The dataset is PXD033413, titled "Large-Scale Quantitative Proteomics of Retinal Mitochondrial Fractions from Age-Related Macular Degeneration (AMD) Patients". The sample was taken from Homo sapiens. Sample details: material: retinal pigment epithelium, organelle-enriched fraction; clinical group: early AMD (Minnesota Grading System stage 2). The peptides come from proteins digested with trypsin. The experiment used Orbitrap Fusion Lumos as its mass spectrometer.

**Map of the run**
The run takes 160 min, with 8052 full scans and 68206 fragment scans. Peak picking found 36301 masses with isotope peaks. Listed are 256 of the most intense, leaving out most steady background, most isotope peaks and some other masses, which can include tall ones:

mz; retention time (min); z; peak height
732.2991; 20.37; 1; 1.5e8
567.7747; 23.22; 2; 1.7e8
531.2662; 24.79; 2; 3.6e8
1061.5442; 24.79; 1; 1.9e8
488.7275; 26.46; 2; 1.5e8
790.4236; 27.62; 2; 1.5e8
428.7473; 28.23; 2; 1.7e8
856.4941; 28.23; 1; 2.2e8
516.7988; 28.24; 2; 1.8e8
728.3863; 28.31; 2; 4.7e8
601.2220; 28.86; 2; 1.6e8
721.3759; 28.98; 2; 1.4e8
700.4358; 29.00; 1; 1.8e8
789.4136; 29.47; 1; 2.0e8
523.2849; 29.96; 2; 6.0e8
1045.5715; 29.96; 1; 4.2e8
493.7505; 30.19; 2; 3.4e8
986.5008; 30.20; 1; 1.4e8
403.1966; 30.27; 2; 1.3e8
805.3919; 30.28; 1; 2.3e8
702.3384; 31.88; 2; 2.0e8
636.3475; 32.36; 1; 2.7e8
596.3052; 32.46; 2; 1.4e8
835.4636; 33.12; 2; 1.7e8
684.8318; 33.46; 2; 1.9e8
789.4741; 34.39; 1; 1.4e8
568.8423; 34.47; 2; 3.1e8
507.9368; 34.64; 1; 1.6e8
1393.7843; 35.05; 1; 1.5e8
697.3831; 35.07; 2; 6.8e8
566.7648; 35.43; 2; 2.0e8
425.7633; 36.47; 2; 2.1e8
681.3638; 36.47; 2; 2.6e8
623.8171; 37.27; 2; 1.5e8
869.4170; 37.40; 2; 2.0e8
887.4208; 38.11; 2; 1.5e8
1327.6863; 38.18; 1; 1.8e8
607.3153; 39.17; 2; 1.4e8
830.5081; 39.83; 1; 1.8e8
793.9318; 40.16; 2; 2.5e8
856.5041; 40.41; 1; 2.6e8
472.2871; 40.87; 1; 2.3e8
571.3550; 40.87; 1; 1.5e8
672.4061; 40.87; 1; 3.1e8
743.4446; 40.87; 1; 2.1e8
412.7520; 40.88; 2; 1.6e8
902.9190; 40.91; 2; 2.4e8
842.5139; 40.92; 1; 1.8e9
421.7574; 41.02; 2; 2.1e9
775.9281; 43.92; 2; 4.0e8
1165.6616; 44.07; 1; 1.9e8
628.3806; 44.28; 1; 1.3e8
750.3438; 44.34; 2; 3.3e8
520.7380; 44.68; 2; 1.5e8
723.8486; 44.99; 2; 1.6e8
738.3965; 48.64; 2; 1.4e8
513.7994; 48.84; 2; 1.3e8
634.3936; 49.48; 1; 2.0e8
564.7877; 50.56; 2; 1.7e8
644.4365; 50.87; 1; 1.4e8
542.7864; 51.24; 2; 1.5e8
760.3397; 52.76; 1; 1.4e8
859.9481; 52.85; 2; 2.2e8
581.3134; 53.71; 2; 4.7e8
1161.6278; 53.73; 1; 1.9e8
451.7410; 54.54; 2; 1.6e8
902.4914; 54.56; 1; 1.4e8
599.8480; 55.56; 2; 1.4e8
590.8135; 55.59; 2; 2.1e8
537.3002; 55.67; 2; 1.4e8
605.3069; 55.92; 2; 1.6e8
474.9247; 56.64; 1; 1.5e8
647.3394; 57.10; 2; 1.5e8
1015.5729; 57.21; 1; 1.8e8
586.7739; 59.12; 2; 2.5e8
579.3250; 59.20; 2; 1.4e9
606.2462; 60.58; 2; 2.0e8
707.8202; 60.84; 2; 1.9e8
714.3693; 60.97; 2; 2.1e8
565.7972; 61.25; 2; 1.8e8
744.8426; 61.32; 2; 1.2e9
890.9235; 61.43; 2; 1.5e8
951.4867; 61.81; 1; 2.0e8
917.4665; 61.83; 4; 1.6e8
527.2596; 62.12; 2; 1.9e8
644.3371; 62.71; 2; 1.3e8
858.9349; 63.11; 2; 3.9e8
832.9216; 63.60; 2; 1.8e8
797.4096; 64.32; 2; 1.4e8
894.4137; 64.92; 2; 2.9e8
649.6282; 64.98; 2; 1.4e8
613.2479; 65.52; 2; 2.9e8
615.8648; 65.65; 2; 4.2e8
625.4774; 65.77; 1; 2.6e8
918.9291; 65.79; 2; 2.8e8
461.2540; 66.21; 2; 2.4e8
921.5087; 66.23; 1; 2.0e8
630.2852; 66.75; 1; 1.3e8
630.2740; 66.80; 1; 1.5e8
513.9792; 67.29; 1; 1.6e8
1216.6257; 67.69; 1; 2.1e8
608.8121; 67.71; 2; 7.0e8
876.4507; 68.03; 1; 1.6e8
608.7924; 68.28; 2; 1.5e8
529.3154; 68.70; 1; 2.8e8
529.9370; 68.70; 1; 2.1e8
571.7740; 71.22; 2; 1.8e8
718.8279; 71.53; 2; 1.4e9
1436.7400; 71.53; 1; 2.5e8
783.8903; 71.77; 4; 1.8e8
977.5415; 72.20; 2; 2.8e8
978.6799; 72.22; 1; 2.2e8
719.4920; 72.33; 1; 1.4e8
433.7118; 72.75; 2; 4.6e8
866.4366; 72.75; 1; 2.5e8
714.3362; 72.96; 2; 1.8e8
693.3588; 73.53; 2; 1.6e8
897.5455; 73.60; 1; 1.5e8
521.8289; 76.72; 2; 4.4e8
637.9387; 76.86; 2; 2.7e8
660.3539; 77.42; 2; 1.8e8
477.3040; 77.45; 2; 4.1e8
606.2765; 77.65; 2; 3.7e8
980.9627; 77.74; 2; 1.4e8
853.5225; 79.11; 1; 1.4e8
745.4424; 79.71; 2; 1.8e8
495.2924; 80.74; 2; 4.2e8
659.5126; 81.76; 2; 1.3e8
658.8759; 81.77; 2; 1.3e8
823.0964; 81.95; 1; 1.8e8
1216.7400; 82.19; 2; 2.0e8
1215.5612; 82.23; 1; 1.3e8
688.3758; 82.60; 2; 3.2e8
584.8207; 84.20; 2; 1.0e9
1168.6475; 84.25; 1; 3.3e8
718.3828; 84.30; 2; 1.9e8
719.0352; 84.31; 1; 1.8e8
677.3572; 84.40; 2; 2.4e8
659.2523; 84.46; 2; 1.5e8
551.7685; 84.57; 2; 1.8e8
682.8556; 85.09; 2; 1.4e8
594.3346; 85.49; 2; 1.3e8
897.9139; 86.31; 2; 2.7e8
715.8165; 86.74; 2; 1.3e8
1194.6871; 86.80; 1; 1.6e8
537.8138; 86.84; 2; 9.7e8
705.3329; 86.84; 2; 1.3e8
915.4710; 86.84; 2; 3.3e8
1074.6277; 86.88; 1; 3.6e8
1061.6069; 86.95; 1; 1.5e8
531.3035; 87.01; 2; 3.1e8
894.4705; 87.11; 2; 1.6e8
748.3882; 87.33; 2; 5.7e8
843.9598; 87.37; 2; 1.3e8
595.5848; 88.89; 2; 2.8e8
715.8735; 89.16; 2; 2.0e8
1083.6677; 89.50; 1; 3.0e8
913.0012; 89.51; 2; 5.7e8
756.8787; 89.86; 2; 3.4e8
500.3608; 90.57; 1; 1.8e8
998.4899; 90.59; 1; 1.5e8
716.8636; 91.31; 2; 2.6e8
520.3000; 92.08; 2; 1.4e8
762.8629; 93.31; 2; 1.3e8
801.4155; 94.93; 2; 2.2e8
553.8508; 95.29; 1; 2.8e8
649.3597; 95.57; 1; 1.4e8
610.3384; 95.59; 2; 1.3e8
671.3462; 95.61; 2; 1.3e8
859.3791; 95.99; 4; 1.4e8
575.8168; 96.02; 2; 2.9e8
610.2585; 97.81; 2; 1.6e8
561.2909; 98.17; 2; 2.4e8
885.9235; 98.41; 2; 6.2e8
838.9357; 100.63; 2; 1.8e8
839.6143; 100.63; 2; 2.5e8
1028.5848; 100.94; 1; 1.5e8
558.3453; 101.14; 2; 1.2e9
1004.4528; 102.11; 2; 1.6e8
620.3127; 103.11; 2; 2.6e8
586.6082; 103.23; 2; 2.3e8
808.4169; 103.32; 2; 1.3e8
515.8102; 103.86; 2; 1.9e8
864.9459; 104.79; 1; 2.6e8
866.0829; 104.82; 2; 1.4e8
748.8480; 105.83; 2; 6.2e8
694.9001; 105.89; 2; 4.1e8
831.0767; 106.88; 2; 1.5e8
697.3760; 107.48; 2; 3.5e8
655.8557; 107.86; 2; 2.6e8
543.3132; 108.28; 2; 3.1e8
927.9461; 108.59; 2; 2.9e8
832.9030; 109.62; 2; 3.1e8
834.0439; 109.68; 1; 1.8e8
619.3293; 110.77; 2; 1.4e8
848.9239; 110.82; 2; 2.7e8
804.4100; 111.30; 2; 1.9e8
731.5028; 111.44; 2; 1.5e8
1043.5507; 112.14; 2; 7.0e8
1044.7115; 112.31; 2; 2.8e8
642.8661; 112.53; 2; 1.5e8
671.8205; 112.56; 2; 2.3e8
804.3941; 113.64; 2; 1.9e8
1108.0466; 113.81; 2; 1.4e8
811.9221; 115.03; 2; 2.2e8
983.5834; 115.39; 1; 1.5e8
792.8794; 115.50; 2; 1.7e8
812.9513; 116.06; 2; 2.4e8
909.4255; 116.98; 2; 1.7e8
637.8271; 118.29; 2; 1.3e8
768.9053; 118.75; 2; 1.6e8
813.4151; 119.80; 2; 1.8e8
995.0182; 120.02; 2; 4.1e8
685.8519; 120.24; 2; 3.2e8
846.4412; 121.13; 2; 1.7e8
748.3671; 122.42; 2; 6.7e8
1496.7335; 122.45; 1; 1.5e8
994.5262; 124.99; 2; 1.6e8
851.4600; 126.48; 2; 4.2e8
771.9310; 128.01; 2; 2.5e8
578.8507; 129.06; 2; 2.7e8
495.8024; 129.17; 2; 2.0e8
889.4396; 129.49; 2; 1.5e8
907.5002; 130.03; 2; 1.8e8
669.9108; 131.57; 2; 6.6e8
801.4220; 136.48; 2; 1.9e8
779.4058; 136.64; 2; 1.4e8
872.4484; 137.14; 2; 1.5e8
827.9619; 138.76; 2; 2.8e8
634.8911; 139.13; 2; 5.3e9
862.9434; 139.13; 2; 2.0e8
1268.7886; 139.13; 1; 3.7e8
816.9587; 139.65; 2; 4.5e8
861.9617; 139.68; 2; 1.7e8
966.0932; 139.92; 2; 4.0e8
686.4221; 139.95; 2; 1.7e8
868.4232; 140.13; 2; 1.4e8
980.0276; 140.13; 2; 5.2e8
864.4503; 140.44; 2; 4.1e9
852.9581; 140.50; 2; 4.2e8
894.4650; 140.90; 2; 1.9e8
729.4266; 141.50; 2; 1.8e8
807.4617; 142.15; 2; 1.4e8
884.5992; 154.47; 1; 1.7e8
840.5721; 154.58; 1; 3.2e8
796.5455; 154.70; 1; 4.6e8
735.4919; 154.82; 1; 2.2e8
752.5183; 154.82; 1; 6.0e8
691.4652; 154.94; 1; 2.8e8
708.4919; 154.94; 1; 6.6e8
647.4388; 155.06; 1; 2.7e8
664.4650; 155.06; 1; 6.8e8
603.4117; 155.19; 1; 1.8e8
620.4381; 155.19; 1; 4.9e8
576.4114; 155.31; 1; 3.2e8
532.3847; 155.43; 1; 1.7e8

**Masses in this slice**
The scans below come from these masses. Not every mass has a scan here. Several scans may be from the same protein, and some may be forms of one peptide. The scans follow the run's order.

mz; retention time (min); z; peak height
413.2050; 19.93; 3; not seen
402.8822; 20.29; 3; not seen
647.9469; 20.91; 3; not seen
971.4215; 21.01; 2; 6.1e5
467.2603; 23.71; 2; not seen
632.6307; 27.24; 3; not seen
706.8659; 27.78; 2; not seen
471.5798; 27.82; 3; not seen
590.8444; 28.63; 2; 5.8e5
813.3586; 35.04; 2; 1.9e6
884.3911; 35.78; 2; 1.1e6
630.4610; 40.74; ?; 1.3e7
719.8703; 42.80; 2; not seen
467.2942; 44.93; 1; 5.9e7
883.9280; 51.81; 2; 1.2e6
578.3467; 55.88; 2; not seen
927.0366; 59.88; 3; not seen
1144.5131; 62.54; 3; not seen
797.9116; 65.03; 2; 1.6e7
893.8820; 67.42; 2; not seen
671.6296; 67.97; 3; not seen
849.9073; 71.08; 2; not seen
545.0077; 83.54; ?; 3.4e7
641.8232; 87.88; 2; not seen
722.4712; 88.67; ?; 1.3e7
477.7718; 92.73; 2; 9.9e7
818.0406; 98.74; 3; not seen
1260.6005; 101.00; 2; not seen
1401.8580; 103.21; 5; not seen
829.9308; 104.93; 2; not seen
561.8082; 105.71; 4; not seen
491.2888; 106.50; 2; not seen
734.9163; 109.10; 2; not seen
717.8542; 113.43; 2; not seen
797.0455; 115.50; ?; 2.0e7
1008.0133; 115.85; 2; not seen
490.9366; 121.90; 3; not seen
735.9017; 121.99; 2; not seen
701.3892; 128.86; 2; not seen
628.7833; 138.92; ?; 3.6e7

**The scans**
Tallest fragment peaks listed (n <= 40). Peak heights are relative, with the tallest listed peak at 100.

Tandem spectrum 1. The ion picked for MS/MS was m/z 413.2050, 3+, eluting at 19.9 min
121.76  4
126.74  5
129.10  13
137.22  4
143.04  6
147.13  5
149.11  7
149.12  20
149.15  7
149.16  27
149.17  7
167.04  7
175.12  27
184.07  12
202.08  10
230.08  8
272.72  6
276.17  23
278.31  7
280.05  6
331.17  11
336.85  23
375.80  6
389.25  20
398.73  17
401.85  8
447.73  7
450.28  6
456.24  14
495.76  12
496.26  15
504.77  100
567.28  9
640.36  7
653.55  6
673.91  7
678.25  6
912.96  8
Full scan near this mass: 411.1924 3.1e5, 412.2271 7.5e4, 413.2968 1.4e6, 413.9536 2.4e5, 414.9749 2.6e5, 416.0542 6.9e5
Assignment: NDPDRNHLTR
P(correct): 99%
Next best: -
Peak labels:
504.77: y8 2+
175.12: y1
276.17: y2
336.85: y8 3+
389.25: y3
398.73: y6 2+
496.26: y8-NH3 2+
456.24: y7 2+
495.76: y8-H2O 2+
202.08: a2
230.08: b2
640.36: y5
447.73: y7-NH3 2+

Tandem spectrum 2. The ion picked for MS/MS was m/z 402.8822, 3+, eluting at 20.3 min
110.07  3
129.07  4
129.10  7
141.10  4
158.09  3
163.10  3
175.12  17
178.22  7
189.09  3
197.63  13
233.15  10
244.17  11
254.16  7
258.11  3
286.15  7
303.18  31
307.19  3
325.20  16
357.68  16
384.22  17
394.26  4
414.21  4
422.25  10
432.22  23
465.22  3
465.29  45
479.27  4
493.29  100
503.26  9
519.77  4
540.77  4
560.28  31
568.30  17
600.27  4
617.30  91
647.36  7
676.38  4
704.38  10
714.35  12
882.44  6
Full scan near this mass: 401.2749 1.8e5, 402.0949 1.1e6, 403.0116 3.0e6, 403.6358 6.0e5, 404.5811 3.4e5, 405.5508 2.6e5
Assignment: APRPAPGGAEQR
P(correct): 99%
Next best: -
Peak labels:
493.29: b5
617.30: y6
465.29: a5
560.28: y5
303.18: y2
432.22: y3
568.30: y11 2+
175.12: y1
357.68: y7 2+
325.20: b3
714.35: y7
704.38: b8
422.25: b4
503.26: y4
647.36: b7
286.15: y2-NH3
254.16: int. PR
882.44: y9
414.21: y3-H2O
676.38: a8
519.77: y10 2+
394.26: a4
129.07: int. GA
141.10: a2
600.27: y6-NH3
158.09: y1-NH3
307.19: b3-H2O
163.10: b3 2+
258.11: int. EQ

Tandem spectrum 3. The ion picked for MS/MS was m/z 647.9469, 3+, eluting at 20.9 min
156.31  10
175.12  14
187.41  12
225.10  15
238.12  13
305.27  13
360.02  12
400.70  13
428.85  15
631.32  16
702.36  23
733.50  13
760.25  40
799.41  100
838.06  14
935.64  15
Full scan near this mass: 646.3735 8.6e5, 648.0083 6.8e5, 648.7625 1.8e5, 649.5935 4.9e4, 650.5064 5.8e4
Assignment: SHC[+57.0215]C[+57.0215]SQPGTQPAQEAQR
P(correct): 90%
Next best: -
Peak labels:
799.41: y7
760.25: b6
702.36: y6
631.32: y5
225.10: b2
175.12: y1

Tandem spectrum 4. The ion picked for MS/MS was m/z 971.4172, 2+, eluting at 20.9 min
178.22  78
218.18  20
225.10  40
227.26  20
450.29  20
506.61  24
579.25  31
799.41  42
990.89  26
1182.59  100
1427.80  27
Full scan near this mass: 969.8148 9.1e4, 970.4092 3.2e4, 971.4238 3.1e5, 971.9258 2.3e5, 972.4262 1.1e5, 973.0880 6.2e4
Assignment: SHC[+57.0215]C[+57.0215]SQPGTQPAQEAQR
P(correct): 60%
Next best: -
Peak labels:
1182.59: y11
799.41: y7
225.10: b2

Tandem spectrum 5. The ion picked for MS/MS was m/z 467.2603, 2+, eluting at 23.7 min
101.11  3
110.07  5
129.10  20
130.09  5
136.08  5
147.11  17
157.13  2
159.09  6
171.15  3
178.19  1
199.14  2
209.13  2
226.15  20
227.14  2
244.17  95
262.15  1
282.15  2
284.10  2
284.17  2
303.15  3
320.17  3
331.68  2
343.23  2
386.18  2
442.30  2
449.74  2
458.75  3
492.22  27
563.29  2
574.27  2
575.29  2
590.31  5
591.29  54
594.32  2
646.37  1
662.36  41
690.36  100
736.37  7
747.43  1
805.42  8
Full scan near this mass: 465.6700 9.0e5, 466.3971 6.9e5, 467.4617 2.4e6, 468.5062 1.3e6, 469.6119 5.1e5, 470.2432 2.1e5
Assignment: YRGDVVPK
P(correct): 99%
Next best: -
Peak labels:
690.36: b6
244.17: y2
591.29: b5
662.36: a6
492.22: b4
226.15: y2-H2O
129.10: y1-H2O
147.11: y1
136.08: imm(Y)
130.09: y1-NH3
171.15: int. VV-CO
303.15: b2-NH3
101.11: imm(K)
320.17: b2
458.75: prec-NH3 2+
227.14: y2-NH3
563.29: a5
442.30: y4
199.14: int. VV
343.23: y3

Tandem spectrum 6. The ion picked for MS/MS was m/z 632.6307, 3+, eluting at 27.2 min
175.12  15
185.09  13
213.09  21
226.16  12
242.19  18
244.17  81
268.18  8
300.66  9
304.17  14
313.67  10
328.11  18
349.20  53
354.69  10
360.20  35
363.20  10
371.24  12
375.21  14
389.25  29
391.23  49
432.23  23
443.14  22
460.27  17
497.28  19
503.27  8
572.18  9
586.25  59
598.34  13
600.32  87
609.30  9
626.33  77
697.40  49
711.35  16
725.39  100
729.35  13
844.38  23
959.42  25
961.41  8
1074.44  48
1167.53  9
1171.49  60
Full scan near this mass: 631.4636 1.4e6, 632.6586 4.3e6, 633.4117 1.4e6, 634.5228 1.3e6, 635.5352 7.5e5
Assignment: KRPDEVPDDDEPAGPMK
P(correct): 98%
Next best: -
Peak labels:
725.39: b6
600.32: y6
626.33: b5
1171.49: y11
586.25: y11 2+
697.40: a6
1074.44: y10
959.42: y9
844.38: y8
432.23: y4
443.14: int. PDDD
213.09: int. PD
497.28: b4
328.11: int. PDD
711.35: y7-H2O
375.21: y3
729.35: y7
185.09: int. PD-CO
313.67: b5 2+
354.69: b6-NH3 2+
363.20: b6 2+
572.18: int. PDDDE
1167.53: b10
609.30: b5-NH3
300.66: y6 2+
503.27: y5
268.18: b2-NH3

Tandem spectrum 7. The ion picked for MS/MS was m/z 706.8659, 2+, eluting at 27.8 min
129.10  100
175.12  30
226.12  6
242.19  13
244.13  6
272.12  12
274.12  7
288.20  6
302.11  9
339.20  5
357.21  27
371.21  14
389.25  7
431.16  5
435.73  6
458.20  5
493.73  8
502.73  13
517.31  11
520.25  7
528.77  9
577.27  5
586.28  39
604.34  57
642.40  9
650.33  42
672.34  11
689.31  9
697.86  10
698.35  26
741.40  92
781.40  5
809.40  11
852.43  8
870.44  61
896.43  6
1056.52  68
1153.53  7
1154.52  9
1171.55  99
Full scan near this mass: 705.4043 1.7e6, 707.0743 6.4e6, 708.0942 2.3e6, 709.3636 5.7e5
Assignment: LKDWEHSQTLR
P(correct): 99%
Next best: -
Peak labels:
1171.55: y9
741.40: y6
1056.52: y8
870.44: y7
604.34: y5
650.33: y10 2+
586.28: y9 2+
175.12: y1
357.21: b3
698.35: prec-NH3 2+
371.21: y6 2+
242.19: b2
809.40: b6
672.34: b5
517.31: y4
697.86: prec-H2O 2+
528.77: y8 2+
302.11: int. DW
1154.52: y9-NH3
852.43: y7-H2O
520.25: y8-NH3 2+
389.25: y3
274.12: int. DW-CO
1153.53: y9-H2O
435.73: y7 2+
244.13: int. KD
288.20: y2
896.43: b7
431.16: int. DWE
781.40: a6
577.27: y9-H2O 2+
339.20: b3-H2O

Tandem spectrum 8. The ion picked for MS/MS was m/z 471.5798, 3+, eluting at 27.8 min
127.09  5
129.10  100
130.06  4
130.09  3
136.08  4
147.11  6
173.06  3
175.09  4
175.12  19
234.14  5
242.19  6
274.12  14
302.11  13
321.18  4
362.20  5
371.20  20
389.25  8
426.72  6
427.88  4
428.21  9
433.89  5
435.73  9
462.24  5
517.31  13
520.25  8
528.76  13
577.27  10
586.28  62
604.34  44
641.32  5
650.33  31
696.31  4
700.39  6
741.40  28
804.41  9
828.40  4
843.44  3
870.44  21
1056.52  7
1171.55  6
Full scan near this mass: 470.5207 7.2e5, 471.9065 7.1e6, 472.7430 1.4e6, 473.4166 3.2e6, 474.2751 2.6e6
The same neutral mass as scan 7, at another charge and at about the same time. Shared peaks include that scan's y6 2+, y7, y7 2+, y8, y8 2+, y9, y9 2+ and y10 2+.
Assignment: LKDWEHSQTLR
P(correct): 99%
Next best: -
Peak labels:
586.28: y9 2+
604.34: y5
650.33: y10 2+
741.40: y6
870.44: y7
371.20: y6 2+
175.12: y1
274.12: int. DW-CO
528.76: y8 2+
302.11: int. DW
517.31: y4
577.27: y9-H2O 2+
435.73: y7 2+
520.25: y8-NH3 2+
389.25: y3
1056.52: y8
242.19: b2
426.72: y7-H2O 2+
1171.55: y9
433.89: y10 3+
641.32: y10-H2O 2+
362.20: y6-H2O 2+

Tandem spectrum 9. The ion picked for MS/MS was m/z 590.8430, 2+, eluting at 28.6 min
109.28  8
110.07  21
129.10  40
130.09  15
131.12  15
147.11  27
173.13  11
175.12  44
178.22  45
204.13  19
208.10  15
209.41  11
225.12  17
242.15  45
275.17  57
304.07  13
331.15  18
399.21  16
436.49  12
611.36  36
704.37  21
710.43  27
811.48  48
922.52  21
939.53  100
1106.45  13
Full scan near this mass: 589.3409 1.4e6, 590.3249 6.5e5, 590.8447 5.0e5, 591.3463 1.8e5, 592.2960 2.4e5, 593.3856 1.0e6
Assignment: LQQTVVLSHR
P(correct): 99%
Next best: -
Peak labels:
939.53: y8
811.48: y7
242.15: b2
175.12: y1
611.36: y5
710.43: y6
922.52: y8-NH3
110.07: imm(H)
225.12: b2-NH3
399.21: y3

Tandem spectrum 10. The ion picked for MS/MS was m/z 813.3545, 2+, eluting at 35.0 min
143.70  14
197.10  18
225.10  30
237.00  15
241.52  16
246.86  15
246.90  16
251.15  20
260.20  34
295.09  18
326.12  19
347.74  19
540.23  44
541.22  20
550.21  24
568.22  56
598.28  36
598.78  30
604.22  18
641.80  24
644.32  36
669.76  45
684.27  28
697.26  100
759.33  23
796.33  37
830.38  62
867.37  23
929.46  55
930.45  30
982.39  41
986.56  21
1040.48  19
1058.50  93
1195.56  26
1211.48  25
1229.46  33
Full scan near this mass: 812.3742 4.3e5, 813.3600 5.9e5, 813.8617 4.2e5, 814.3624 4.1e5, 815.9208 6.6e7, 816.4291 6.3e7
Assignment: C[+39.9949]TVSHEVADC[+57.0215]SHLK
P(correct): 70%
Next best: -
Peak labels:
697.26: b6
1058.50: y9
830.38: y7
568.22: b5
929.46: y8
540.23: a5
982.39: b9
796.33: b7
644.32: y5
598.28: y10 2+
260.20: y2
1229.46: b11
225.10: int. SH
1195.56: y10
550.21: b5-H2O
641.80: y11 2+
867.37: b8
251.15: int. HL
1040.48: y9-H2O
326.12: b3-H2O
197.10: int. SH-CO

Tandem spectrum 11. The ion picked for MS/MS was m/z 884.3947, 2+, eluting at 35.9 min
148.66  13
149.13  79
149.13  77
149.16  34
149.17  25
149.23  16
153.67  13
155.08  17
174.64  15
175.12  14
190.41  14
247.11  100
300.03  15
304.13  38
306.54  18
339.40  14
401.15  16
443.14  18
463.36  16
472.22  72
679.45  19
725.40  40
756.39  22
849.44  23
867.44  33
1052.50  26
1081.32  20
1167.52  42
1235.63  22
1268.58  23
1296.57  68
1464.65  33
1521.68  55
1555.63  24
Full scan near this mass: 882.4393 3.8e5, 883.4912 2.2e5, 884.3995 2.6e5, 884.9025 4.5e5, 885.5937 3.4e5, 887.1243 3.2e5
Against scan 6, this peptide measures about 128.10 Da lighter. Shared peaks include that scan's b6 and b10. Shifted by that mass: scan 6's y3 to 247.11 (y2 here), y4 to 304.13 (y3 here), y6 to 472.22 (y5 here).
Assignment: KRPDEVPDDDEPAGPM
P(correct): 90%
Next best: -
Peak labels:
247.11: y2
472.22: y5
1296.57: b11
1521.68: b14
1167.52: b10
725.40: b6
304.13: y3
1464.65: b13
1052.50: b9
1268.58: a11
443.14: int. PDDD
155.08: int. GP

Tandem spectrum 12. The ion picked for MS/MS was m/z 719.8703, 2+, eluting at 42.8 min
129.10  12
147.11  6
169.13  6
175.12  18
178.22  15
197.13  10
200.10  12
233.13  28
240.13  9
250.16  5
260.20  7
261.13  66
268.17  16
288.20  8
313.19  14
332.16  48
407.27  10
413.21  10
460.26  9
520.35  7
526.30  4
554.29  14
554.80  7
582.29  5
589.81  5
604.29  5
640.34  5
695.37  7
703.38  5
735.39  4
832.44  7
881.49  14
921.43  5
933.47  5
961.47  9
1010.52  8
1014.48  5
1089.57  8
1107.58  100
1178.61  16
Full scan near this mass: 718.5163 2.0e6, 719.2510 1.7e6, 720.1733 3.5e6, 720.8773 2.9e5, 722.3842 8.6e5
Assignment: M[+15.9949]LAPEGALNIHEK
P(correct): 99%
Next best: -
Peak labels:
1107.58: y10
261.13: b2
332.16: b3
233.13: a2
268.17: b3-CH4SO
1178.61: y11
881.49: y8
554.29: y10 2+
129.10: y1-H2O
413.21: y3
197.13: b2-CH4SO
1010.52: y9
1089.57: y10-H2O
147.11: y1
589.81: y11 2+
640.34: y5
582.29: int. PEGALN
526.30: y4

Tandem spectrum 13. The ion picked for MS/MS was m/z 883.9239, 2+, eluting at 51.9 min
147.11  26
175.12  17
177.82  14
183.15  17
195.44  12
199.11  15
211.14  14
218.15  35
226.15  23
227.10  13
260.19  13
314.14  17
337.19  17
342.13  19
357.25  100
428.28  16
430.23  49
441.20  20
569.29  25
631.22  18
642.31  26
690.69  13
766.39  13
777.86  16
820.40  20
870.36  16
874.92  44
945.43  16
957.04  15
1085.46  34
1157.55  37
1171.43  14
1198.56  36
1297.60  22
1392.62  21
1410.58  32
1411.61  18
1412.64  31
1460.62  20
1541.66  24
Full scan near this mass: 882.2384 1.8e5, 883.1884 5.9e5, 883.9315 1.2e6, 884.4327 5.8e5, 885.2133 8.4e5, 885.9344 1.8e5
Assignment: KPEDVLD[-18.0106]DDDAGSAPLK
P(correct): 20%
Next best: KPEDVLDD[-18.0106]DDAGSAPLK - 20%; KPEDVLDDD[-18.0106]DAGSAPLK - 20%; KPEDVLDDDD[-18.0106]AGSAPLK - 20%
The peaks do not settle the modification site.
Peak labels for the leading candidate:
357.25: y3
874.92: prec-H2O 2+
1198.56: y12
1085.46: y11
1410.58: b14
1412.64: y14
147.11: y1
569.29: b5
1541.66: y15
226.15: b2
1297.60: y13
1392.62: b14-H2O
441.20: int. PEDV
342.13: int. PED
183.15: int. PL-CO
337.19: b3-H2O
428.28: y4
199.11: int. PE-CO
211.14: int. PL
227.10: int. PE
260.19: y2

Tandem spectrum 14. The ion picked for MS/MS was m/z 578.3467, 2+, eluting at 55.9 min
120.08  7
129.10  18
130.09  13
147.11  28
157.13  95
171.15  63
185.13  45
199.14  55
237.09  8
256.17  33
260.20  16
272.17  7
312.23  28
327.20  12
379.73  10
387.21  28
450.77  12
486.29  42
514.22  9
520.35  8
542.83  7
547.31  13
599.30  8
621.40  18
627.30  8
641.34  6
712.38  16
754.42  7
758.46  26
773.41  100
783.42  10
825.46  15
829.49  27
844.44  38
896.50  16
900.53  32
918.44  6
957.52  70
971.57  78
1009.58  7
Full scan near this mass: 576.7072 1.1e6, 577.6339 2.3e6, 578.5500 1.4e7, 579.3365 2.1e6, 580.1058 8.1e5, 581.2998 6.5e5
Assignment: AIAAAHTFLLK
P(correct): 99%
Next best: -
Peak labels:
157.13: a2
971.57: y9
185.13: b2
486.29: y9 2+
256.17: b3
900.53: y8
147.11: y1
829.49: y7
758.46: y6
129.10: y1-H2O
621.40: y5
896.50: b9
260.20: y2
130.09: y1-NH3
450.77: y8 2+
327.20: b4
783.42: b8
379.73: y6 2+
520.35: y4
542.83: y10 2+
120.08: imm(F)
1009.58: b10
Likely also present: VVLAPETGELK (2+, m/z 578.33): b2 199.14, b3 312.23, y5 547.31, y7 773.41, y8 844.44, y9 957.52

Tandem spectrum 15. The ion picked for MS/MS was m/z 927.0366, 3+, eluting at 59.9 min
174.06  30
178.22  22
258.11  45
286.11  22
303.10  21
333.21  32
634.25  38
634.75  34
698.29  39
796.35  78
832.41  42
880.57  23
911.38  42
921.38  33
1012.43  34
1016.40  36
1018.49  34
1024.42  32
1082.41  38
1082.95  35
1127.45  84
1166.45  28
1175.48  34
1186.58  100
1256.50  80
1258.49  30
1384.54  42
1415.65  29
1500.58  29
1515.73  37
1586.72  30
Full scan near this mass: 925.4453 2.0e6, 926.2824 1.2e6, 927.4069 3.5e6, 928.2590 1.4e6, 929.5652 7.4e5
Assignment: [+42.0106]-MEQWDHFHNQQEDTDSC[+57.0215]SESVK
P(correct): 99%
Next best: -
Peak labels:
1127.45: y10
1256.50: y11
796.35: y7
258.11: int. EQ
911.38: y8
1384.54: y12
698.29: b10 2+
634.25: b9 2+
1016.40: b7
1012.43: y9
921.38: prec-NH3 3+
1024.42: y17 2+
333.21: y3
174.06: b1
1166.45: y19-NH3 2+
303.10: b2

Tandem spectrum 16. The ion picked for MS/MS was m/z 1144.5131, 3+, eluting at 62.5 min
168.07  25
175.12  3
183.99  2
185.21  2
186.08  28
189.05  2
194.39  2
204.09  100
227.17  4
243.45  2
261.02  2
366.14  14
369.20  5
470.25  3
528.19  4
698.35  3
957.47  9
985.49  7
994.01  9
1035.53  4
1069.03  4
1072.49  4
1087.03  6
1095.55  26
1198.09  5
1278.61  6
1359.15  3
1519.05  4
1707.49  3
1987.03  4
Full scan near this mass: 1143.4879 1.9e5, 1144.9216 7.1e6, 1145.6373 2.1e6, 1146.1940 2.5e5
Assignment: ILLTC[+57.0215]SLNDSATEVTGHR, glycosylated (about 1445 Da of glycan, composition uncertain)
P(correct): 90%
Next best: -
Peak labels:
204.09: HexNAc
186.08: HexNAc-H2O
1095.55: Y1 2+
168.07: HexNAc-2H2O
366.14: HexHexNAc
957.47: y9
994.01: Y0 2+
369.20: y3
528.19: Hex2HexNAc
227.17: b2
1072.49: y10
698.35: y6
1359.15: Y4 2+
470.25: y4
175.12: y1

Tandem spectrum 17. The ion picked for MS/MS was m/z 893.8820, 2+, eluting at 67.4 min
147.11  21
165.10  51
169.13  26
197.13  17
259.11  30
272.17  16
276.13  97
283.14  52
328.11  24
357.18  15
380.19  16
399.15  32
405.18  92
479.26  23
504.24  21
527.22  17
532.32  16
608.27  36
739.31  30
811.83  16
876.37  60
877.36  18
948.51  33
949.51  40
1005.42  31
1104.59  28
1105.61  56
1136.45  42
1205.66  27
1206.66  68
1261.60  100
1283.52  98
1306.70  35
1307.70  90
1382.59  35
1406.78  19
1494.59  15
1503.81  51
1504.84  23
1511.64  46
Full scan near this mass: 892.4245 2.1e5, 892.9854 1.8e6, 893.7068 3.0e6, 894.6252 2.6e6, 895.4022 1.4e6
Assignment: FQEVFMEHMSNMEK
P(correct): 99%
Next best: -
Peak labels:
1283.52: y10
276.13: b2
405.18: b3
876.37: y7
1136.45: y9
608.27: y5
1382.59: y11
1005.42: y8
739.31: y6
259.11: b2-NH3
147.11: y1
504.24: b4
811.83: b13-H2O 2+
357.18: int. QEV
1494.59: b12-NH3

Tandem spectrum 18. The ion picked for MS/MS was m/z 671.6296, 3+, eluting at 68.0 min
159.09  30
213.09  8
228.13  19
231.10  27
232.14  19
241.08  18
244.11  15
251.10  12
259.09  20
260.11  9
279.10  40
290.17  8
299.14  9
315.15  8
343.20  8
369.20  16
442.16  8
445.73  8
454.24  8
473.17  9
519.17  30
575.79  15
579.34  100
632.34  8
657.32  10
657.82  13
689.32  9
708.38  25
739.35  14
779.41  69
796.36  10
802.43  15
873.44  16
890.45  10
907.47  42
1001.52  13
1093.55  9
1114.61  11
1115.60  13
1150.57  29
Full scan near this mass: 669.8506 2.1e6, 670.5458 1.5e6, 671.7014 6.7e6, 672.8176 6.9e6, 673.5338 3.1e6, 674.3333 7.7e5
Assignment: EEYDYYGWQAEPLHGR
P(correct): 99%
Next best: -
Peak labels:
579.34: y5
779.41: y7
907.47: y8
279.10: int. YD
519.17: b4-H2O
159.09: imm(W)
1150.57: y10
231.10: a2
708.38: y6
259.09: b2
232.14: y2
241.08: b2-H2O
369.20: y3
575.79: y10 2+
244.11: int. GW
657.82: y11 2+ isotope
251.10: int. YD-CO
890.45: y8-NH3
657.32: y11 2+
796.36: y13 2+
1093.55: y9
445.73: y8-NH3 2+
290.17: y5 2+
442.16: int. YDY
315.15: int. WQ
454.24: y8 2+

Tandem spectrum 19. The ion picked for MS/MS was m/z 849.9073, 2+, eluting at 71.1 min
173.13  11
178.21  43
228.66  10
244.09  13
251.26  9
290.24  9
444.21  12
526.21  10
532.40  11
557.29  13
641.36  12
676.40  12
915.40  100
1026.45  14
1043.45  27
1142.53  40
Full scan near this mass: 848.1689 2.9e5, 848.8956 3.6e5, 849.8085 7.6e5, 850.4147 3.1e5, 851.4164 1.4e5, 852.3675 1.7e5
Assignment: SLENIVQPPGEMNDR
P(correct): 90%
Next best: -
Peak labels:
915.40: y8
1142.53: y10
1043.45: y9
244.09: int. EN
557.29: b5
444.21: b4
173.13: a2

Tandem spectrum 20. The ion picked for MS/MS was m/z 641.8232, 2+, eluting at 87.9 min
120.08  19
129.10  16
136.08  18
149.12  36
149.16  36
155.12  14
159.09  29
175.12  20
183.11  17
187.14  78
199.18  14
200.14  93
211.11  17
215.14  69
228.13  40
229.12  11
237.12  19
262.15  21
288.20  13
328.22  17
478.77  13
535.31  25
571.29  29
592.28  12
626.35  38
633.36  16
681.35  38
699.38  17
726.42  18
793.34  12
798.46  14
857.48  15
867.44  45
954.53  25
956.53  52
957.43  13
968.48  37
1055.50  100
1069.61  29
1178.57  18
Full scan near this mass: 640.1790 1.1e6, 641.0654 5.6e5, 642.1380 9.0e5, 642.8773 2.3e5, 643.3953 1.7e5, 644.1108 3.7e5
Assignment: NLSTWYTELR
P(correct): 99%
Next best: -
Peak labels:
1055.50: y8
200.14: a2
867.44: y6
228.13: b2
681.35: y5
968.48: y7
159.09: imm(W)
175.12: y1
136.08: imm(Y)
211.11: b2-NH3
288.20: y2

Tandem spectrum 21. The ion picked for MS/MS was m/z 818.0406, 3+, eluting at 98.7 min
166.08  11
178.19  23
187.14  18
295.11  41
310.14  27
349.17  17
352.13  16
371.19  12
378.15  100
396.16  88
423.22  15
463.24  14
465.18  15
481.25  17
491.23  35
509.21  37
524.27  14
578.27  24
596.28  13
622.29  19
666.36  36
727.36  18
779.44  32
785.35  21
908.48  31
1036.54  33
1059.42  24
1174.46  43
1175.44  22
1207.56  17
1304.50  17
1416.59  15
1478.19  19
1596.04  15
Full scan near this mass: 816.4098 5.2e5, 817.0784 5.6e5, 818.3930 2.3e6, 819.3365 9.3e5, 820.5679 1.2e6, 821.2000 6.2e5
Assignment: GLHSLSALEQLEDGGC[+57.0215]YLC[+57.0215]SDK
P(correct): 90%
Next best: -
Peak labels:
1174.46: y10
509.21: y4
666.36: b7
1036.54: b10
779.44: b8
908.48: b9
1059.42: y9
785.35: y6
622.29: y5
349.17: y3
1416.59: y12
166.08: y3-H2O 2+

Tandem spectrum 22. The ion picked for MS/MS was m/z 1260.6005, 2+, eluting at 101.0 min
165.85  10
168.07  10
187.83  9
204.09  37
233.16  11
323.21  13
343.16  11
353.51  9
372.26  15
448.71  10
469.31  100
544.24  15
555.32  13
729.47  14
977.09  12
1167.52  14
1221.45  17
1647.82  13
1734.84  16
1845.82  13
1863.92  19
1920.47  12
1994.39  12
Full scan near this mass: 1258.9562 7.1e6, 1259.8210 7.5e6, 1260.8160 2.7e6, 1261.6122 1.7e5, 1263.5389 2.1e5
Assignment: QFPFHEMFVSRGGHGQQDLFR
P(correct): 60%
Next best: -
Peak labels:
1863.92: y16
1734.84: y15

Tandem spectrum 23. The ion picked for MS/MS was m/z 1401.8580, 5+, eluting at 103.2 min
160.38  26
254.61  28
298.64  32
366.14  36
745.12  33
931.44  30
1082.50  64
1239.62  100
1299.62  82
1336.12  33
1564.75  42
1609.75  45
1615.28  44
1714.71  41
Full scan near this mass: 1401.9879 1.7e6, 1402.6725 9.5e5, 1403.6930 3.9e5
Assignment: unassigned

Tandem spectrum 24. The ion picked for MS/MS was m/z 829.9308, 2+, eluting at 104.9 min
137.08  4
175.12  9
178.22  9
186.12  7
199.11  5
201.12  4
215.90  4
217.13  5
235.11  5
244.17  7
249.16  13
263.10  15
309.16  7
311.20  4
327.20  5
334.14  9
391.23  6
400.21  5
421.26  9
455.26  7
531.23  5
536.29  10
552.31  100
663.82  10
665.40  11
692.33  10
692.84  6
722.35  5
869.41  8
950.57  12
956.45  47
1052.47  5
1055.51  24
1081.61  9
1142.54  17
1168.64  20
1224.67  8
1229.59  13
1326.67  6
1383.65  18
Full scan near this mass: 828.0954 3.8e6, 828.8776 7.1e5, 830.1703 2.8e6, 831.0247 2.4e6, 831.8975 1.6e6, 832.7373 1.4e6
Assignment: FDARSMTALLPPNPK isolated at M+1
P(correct): 90%
Next best: -
Peak labels:
552.31: y5
1168.64: y11
263.10: b2
950.57: y9
665.40: y6
334.14: b3
1081.61: y10
309.16: int. PPN
244.17: y2
455.26: y4
235.11: a2

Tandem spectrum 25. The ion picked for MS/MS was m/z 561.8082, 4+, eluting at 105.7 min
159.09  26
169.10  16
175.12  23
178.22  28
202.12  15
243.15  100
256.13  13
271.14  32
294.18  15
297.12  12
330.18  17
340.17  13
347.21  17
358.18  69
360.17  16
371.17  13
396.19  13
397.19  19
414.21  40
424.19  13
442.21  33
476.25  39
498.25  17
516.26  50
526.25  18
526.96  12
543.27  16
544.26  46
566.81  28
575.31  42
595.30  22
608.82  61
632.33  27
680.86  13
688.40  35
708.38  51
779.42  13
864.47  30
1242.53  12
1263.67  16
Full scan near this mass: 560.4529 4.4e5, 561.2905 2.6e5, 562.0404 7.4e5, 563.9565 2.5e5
Assignment: DNKSPLHLVQMPPVIVETAR
P(correct): 90%
Next best: -
Peak labels:
358.18: b3
575.31: y5
476.25: y4
688.40: y6
566.81: b10 2+
632.33: b11 2+
175.12: y1
347.21: y3
330.18: a3
1263.67: b11
294.18: int. PPV
680.86: b12 2+
340.17: b3-H2O

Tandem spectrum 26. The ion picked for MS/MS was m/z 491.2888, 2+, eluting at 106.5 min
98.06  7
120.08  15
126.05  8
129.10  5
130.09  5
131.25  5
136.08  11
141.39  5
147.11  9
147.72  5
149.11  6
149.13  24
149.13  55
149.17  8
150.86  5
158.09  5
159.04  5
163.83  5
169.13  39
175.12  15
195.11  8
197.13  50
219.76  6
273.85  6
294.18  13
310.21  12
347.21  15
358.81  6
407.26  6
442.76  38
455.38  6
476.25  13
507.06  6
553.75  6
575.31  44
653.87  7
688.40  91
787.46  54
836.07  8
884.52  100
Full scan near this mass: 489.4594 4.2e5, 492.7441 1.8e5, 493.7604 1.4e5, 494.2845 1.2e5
Against scan 25, the neutral mass is about 1262.64 Da lighter. Shared peaks include that scan's y1, y3, y4, y5 and y6.
Assignment: PPVIVETAR
P(correct): 99%
Next best: -
Peak labels:
884.52: y8
688.40: y6
787.46: y7
197.13: int. PV
575.31: y5
169.13: int. PV-CO
442.76: y8 2+
175.12: y1
347.21: y3
476.25: y4
294.18: b3
310.21: int. PVI
195.11: b2
407.26: b4
158.09: y1-NH3

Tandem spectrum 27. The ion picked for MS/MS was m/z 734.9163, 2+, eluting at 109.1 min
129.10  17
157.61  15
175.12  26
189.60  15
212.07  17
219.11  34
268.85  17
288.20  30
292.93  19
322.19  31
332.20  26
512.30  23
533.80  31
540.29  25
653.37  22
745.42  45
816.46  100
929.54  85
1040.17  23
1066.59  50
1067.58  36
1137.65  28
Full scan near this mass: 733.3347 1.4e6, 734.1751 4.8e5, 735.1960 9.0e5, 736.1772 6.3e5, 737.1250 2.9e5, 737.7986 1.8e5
Assignment: AFLAHLASAVAELR
P(correct): 99%
Next best: -
Peak labels:
816.46: y8
929.54: y9
1066.59: y10
745.42: y7
219.11: b2
533.80: y10 2+
322.19: int. LAH
288.20: y2
1137.65: y11
332.20: b3
175.12: y1
540.29: b5
512.30: a5
653.37: b6

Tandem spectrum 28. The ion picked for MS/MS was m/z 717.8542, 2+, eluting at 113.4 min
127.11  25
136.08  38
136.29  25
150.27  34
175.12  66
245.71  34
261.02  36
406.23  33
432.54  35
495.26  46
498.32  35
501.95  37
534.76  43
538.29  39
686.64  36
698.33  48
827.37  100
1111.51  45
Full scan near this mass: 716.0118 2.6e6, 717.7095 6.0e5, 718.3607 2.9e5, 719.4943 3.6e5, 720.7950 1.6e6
Assignment: [-17.0265]-QVINGIESC[+57.0215]LYR
P(correct): 90%
Next best: -
Peak labels:
827.37: y6
175.12: y1
698.33: y5
495.26: b5
1111.51: y9
136.08: imm(Y)

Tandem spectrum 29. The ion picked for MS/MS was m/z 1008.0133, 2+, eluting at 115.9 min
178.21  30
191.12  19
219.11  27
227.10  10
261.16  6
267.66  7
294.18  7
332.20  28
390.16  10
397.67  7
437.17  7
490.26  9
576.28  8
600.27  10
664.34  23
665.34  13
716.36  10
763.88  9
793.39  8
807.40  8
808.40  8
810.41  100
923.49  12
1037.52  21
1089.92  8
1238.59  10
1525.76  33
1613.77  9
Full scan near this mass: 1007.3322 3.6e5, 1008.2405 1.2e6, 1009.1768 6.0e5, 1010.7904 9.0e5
Assignment: AFLASPEYVNLPINGNGKQ[-17.0265]
P(correct): 35%
Next best: -
Peak labels:
810.41: y8
1525.76: y14
332.20: b3
219.11: b2
191.12: a2
923.49: y9
600.27: y6
227.10: int. PE
390.16: int. PEY
716.36: b7
490.26: b5
793.39: y8-NH3
261.16: int. FL

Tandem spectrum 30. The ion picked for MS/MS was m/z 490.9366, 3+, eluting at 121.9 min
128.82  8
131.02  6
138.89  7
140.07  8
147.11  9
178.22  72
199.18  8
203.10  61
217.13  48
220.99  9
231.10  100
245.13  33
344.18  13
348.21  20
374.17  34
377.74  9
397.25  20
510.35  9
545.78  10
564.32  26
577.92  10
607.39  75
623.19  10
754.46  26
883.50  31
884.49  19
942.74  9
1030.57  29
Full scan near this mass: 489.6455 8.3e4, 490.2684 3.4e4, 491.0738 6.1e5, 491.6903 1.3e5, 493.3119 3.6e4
Assignment: TEIPFEFPLHLK
P(correct): 99%
Next best: -
Peak labels:
231.10: b2
607.39: y5
203.10: a2
217.13: int. PF-CO
374.17: int. PFE
245.13: int. PF
883.50: y7
1030.57: y8
754.46: y6
564.32: y9 2+
397.25: y3
348.21: int. PLH
344.18: b3
147.11: y1
377.74: y6 2+

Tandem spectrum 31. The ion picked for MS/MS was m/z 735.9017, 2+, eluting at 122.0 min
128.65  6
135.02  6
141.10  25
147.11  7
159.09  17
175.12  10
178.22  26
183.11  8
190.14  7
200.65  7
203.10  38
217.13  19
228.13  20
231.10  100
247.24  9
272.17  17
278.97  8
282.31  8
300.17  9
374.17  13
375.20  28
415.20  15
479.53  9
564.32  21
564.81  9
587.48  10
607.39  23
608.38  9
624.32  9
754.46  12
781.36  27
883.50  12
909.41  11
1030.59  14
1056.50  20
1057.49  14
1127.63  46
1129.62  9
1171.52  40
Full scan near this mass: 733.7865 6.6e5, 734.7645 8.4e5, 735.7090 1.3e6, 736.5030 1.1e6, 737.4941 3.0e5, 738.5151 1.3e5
The same neutral mass as scan 30, in a different charge state and at about the same time. Shared peaks include that scan's b2, y1, y5, y6, y7, y8 and y9 2+.
Assignment: TEIPFEFPLHLK
P(correct): 99%
Next best: -
Peak labels:
231.10: b2
1127.63: y9
203.10: a2
607.39: y5
564.32: y9 2+
1030.59: y8
374.17: int. PFE
883.50: y7
754.46: y6
147.11: y1
Likely also present: LWDFQGFEC[+57.0215]IR (2+, m/z 735.84): y1 175.12, b2 300.17, b3 415.20, y6 781.36, y8 1056.50, y9 1171.52

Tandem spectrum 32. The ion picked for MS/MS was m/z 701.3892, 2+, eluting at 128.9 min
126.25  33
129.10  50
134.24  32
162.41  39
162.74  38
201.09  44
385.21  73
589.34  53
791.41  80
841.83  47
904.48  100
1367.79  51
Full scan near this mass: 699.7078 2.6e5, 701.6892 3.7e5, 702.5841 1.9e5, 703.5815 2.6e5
Assignment: IAEALLSDLPGFR
P(correct): 90%
Next best: -
Peak labels:
904.48: y8
791.41: y7
385.21: b4
589.34: y5
201.09: int. AE

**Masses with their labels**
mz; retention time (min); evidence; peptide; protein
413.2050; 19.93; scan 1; NDPDRNHLTR; BSG
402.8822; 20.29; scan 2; APRPAPGGAEQR; ENDOD1
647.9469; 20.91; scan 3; SHC[+57.0215]C[+57.0215]SQPGTQPAQEAQR; RP1L1
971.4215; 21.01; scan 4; SHC[+57.0215]C[+57.0215]SQPGTQPAQEAQR (uncertain); RP1L1, if the peptide is right
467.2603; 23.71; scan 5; YRGDVVPK; TUBA1A (or a close relative)
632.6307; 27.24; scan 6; KRPDEVPDDDEPAGPMK; NPTN
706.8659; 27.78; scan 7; LKDWEHSQTLR; MSR1
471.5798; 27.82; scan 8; LKDWEHSQTLR; MSR1
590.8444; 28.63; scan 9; LQQTVVLSHR; RP1L1
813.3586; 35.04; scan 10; C[+39.9949]TVSHEVADC[+57.0215]SHLK (uncertain); TLR3, if the peptide is right
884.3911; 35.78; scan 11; KRPDEVPDDDEPAGPM; NPTN
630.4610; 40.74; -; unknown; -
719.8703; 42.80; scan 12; M[+15.9949]LAPEGALNIHEK; PITPNA
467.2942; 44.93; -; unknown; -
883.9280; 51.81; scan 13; KPEDVLD[-18.0106]DDDAGSAPLK (only a guess); BSG, if the peptide is right
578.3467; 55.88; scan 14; AIAAAHTFLLK; CRTAP
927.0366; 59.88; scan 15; [+42.0106]-MEQWDHFHNQQEDTDSC[+57.0215]SESVK; MSR1
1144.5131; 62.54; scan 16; ILLTC[+57.0215]SLNDSATEVTGHR carrying about 1445 Da of N-glycan of unsettled composition; BSG
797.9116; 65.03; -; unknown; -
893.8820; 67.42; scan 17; FQEVFMEHMSNMEK; MSR1
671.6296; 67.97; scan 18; EEYDYYGWQAEPLHGR; SFRP5
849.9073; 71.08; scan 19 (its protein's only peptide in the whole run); SLENIVQPPGEMNDR; C3AR1 (rests on one peptide)
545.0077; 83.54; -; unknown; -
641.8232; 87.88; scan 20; NLSTWYTELR; RABL2A (or a close relative)
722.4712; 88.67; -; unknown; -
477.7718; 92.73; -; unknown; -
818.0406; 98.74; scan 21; GLHSLSALEQLEDGGC[+57.0215]YLC[+57.0215]SDK; RP1L1
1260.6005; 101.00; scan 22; QFPFHEMFVSRGGHGQQDLFR (uncertain); TBC1D10A, if the peptide is right
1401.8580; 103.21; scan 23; unknown; -
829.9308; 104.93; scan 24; FDARSMTALLPPNPK isolated at M+1; MSR1
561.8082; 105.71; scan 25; DNKSPLHLVQMPPVIVETAR; PI4K2A
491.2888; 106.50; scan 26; PPVIVETAR; PI4K2A
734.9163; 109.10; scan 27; AFLAHLASAVAELR; RP1L1
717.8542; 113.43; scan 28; [-17.0265]-QVINGIESC[+57.0215]LYR; ENDOD1
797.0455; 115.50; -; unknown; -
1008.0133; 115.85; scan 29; AFLASPEYVNLPINGNGKQ[-17.0265] (only a guess); GSTP1, if the peptide is right
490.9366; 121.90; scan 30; TEIPFEFPLHLK; VPS26C
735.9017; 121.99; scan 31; TEIPFEFPLHLK; VPS26C
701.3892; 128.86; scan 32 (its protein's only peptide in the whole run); IAEALLSDLPGFR; DYNC2H1 (rests on one peptide)
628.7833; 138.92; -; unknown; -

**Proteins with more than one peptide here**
- Scans 1 and 16: 2 peptides of Basigin (BSG, P35613). These scans cover residues 112-121 and 153-170 of its 385 residues. Scan 13 may belong here too.
- Scans 2 and 28: 2 peptides of Endonuclease domain-containing 1 protein (ENDOD1, O94919). These scans cover residues 83-94 and 367-378 of its 500 residues.
- Scans 3, 9, 21 and 27: 4 peptides of Retinitis pigmentosa 1-like 1 protein (RP1L1, Q8IWN7). These scans cover residues 86-107, 164-173, 823-839 and 1529-1542 of its 2400 residues. Scan 4 may belong here too.
- Scans 6 and 11: 2 peptides of Neuroplastin (NPTN, Q9Y639). These scans cover residues 364-380 of its 398 residues.
- Scans 7, 8, 15, 17 and 24: 4 peptides of Macrophage scavenger receptor types I and II (MSR1, P21757). These scans cover residues 1-37, 110-123 and 256-266 of its 451 residues.
- Scans 25 and 26: 2 peptides of Phosphatidylinositol 4-kinase type 2-alpha (PI4K2A, Q9BTU6). These scans cover residues 436-455 of its 479 residues.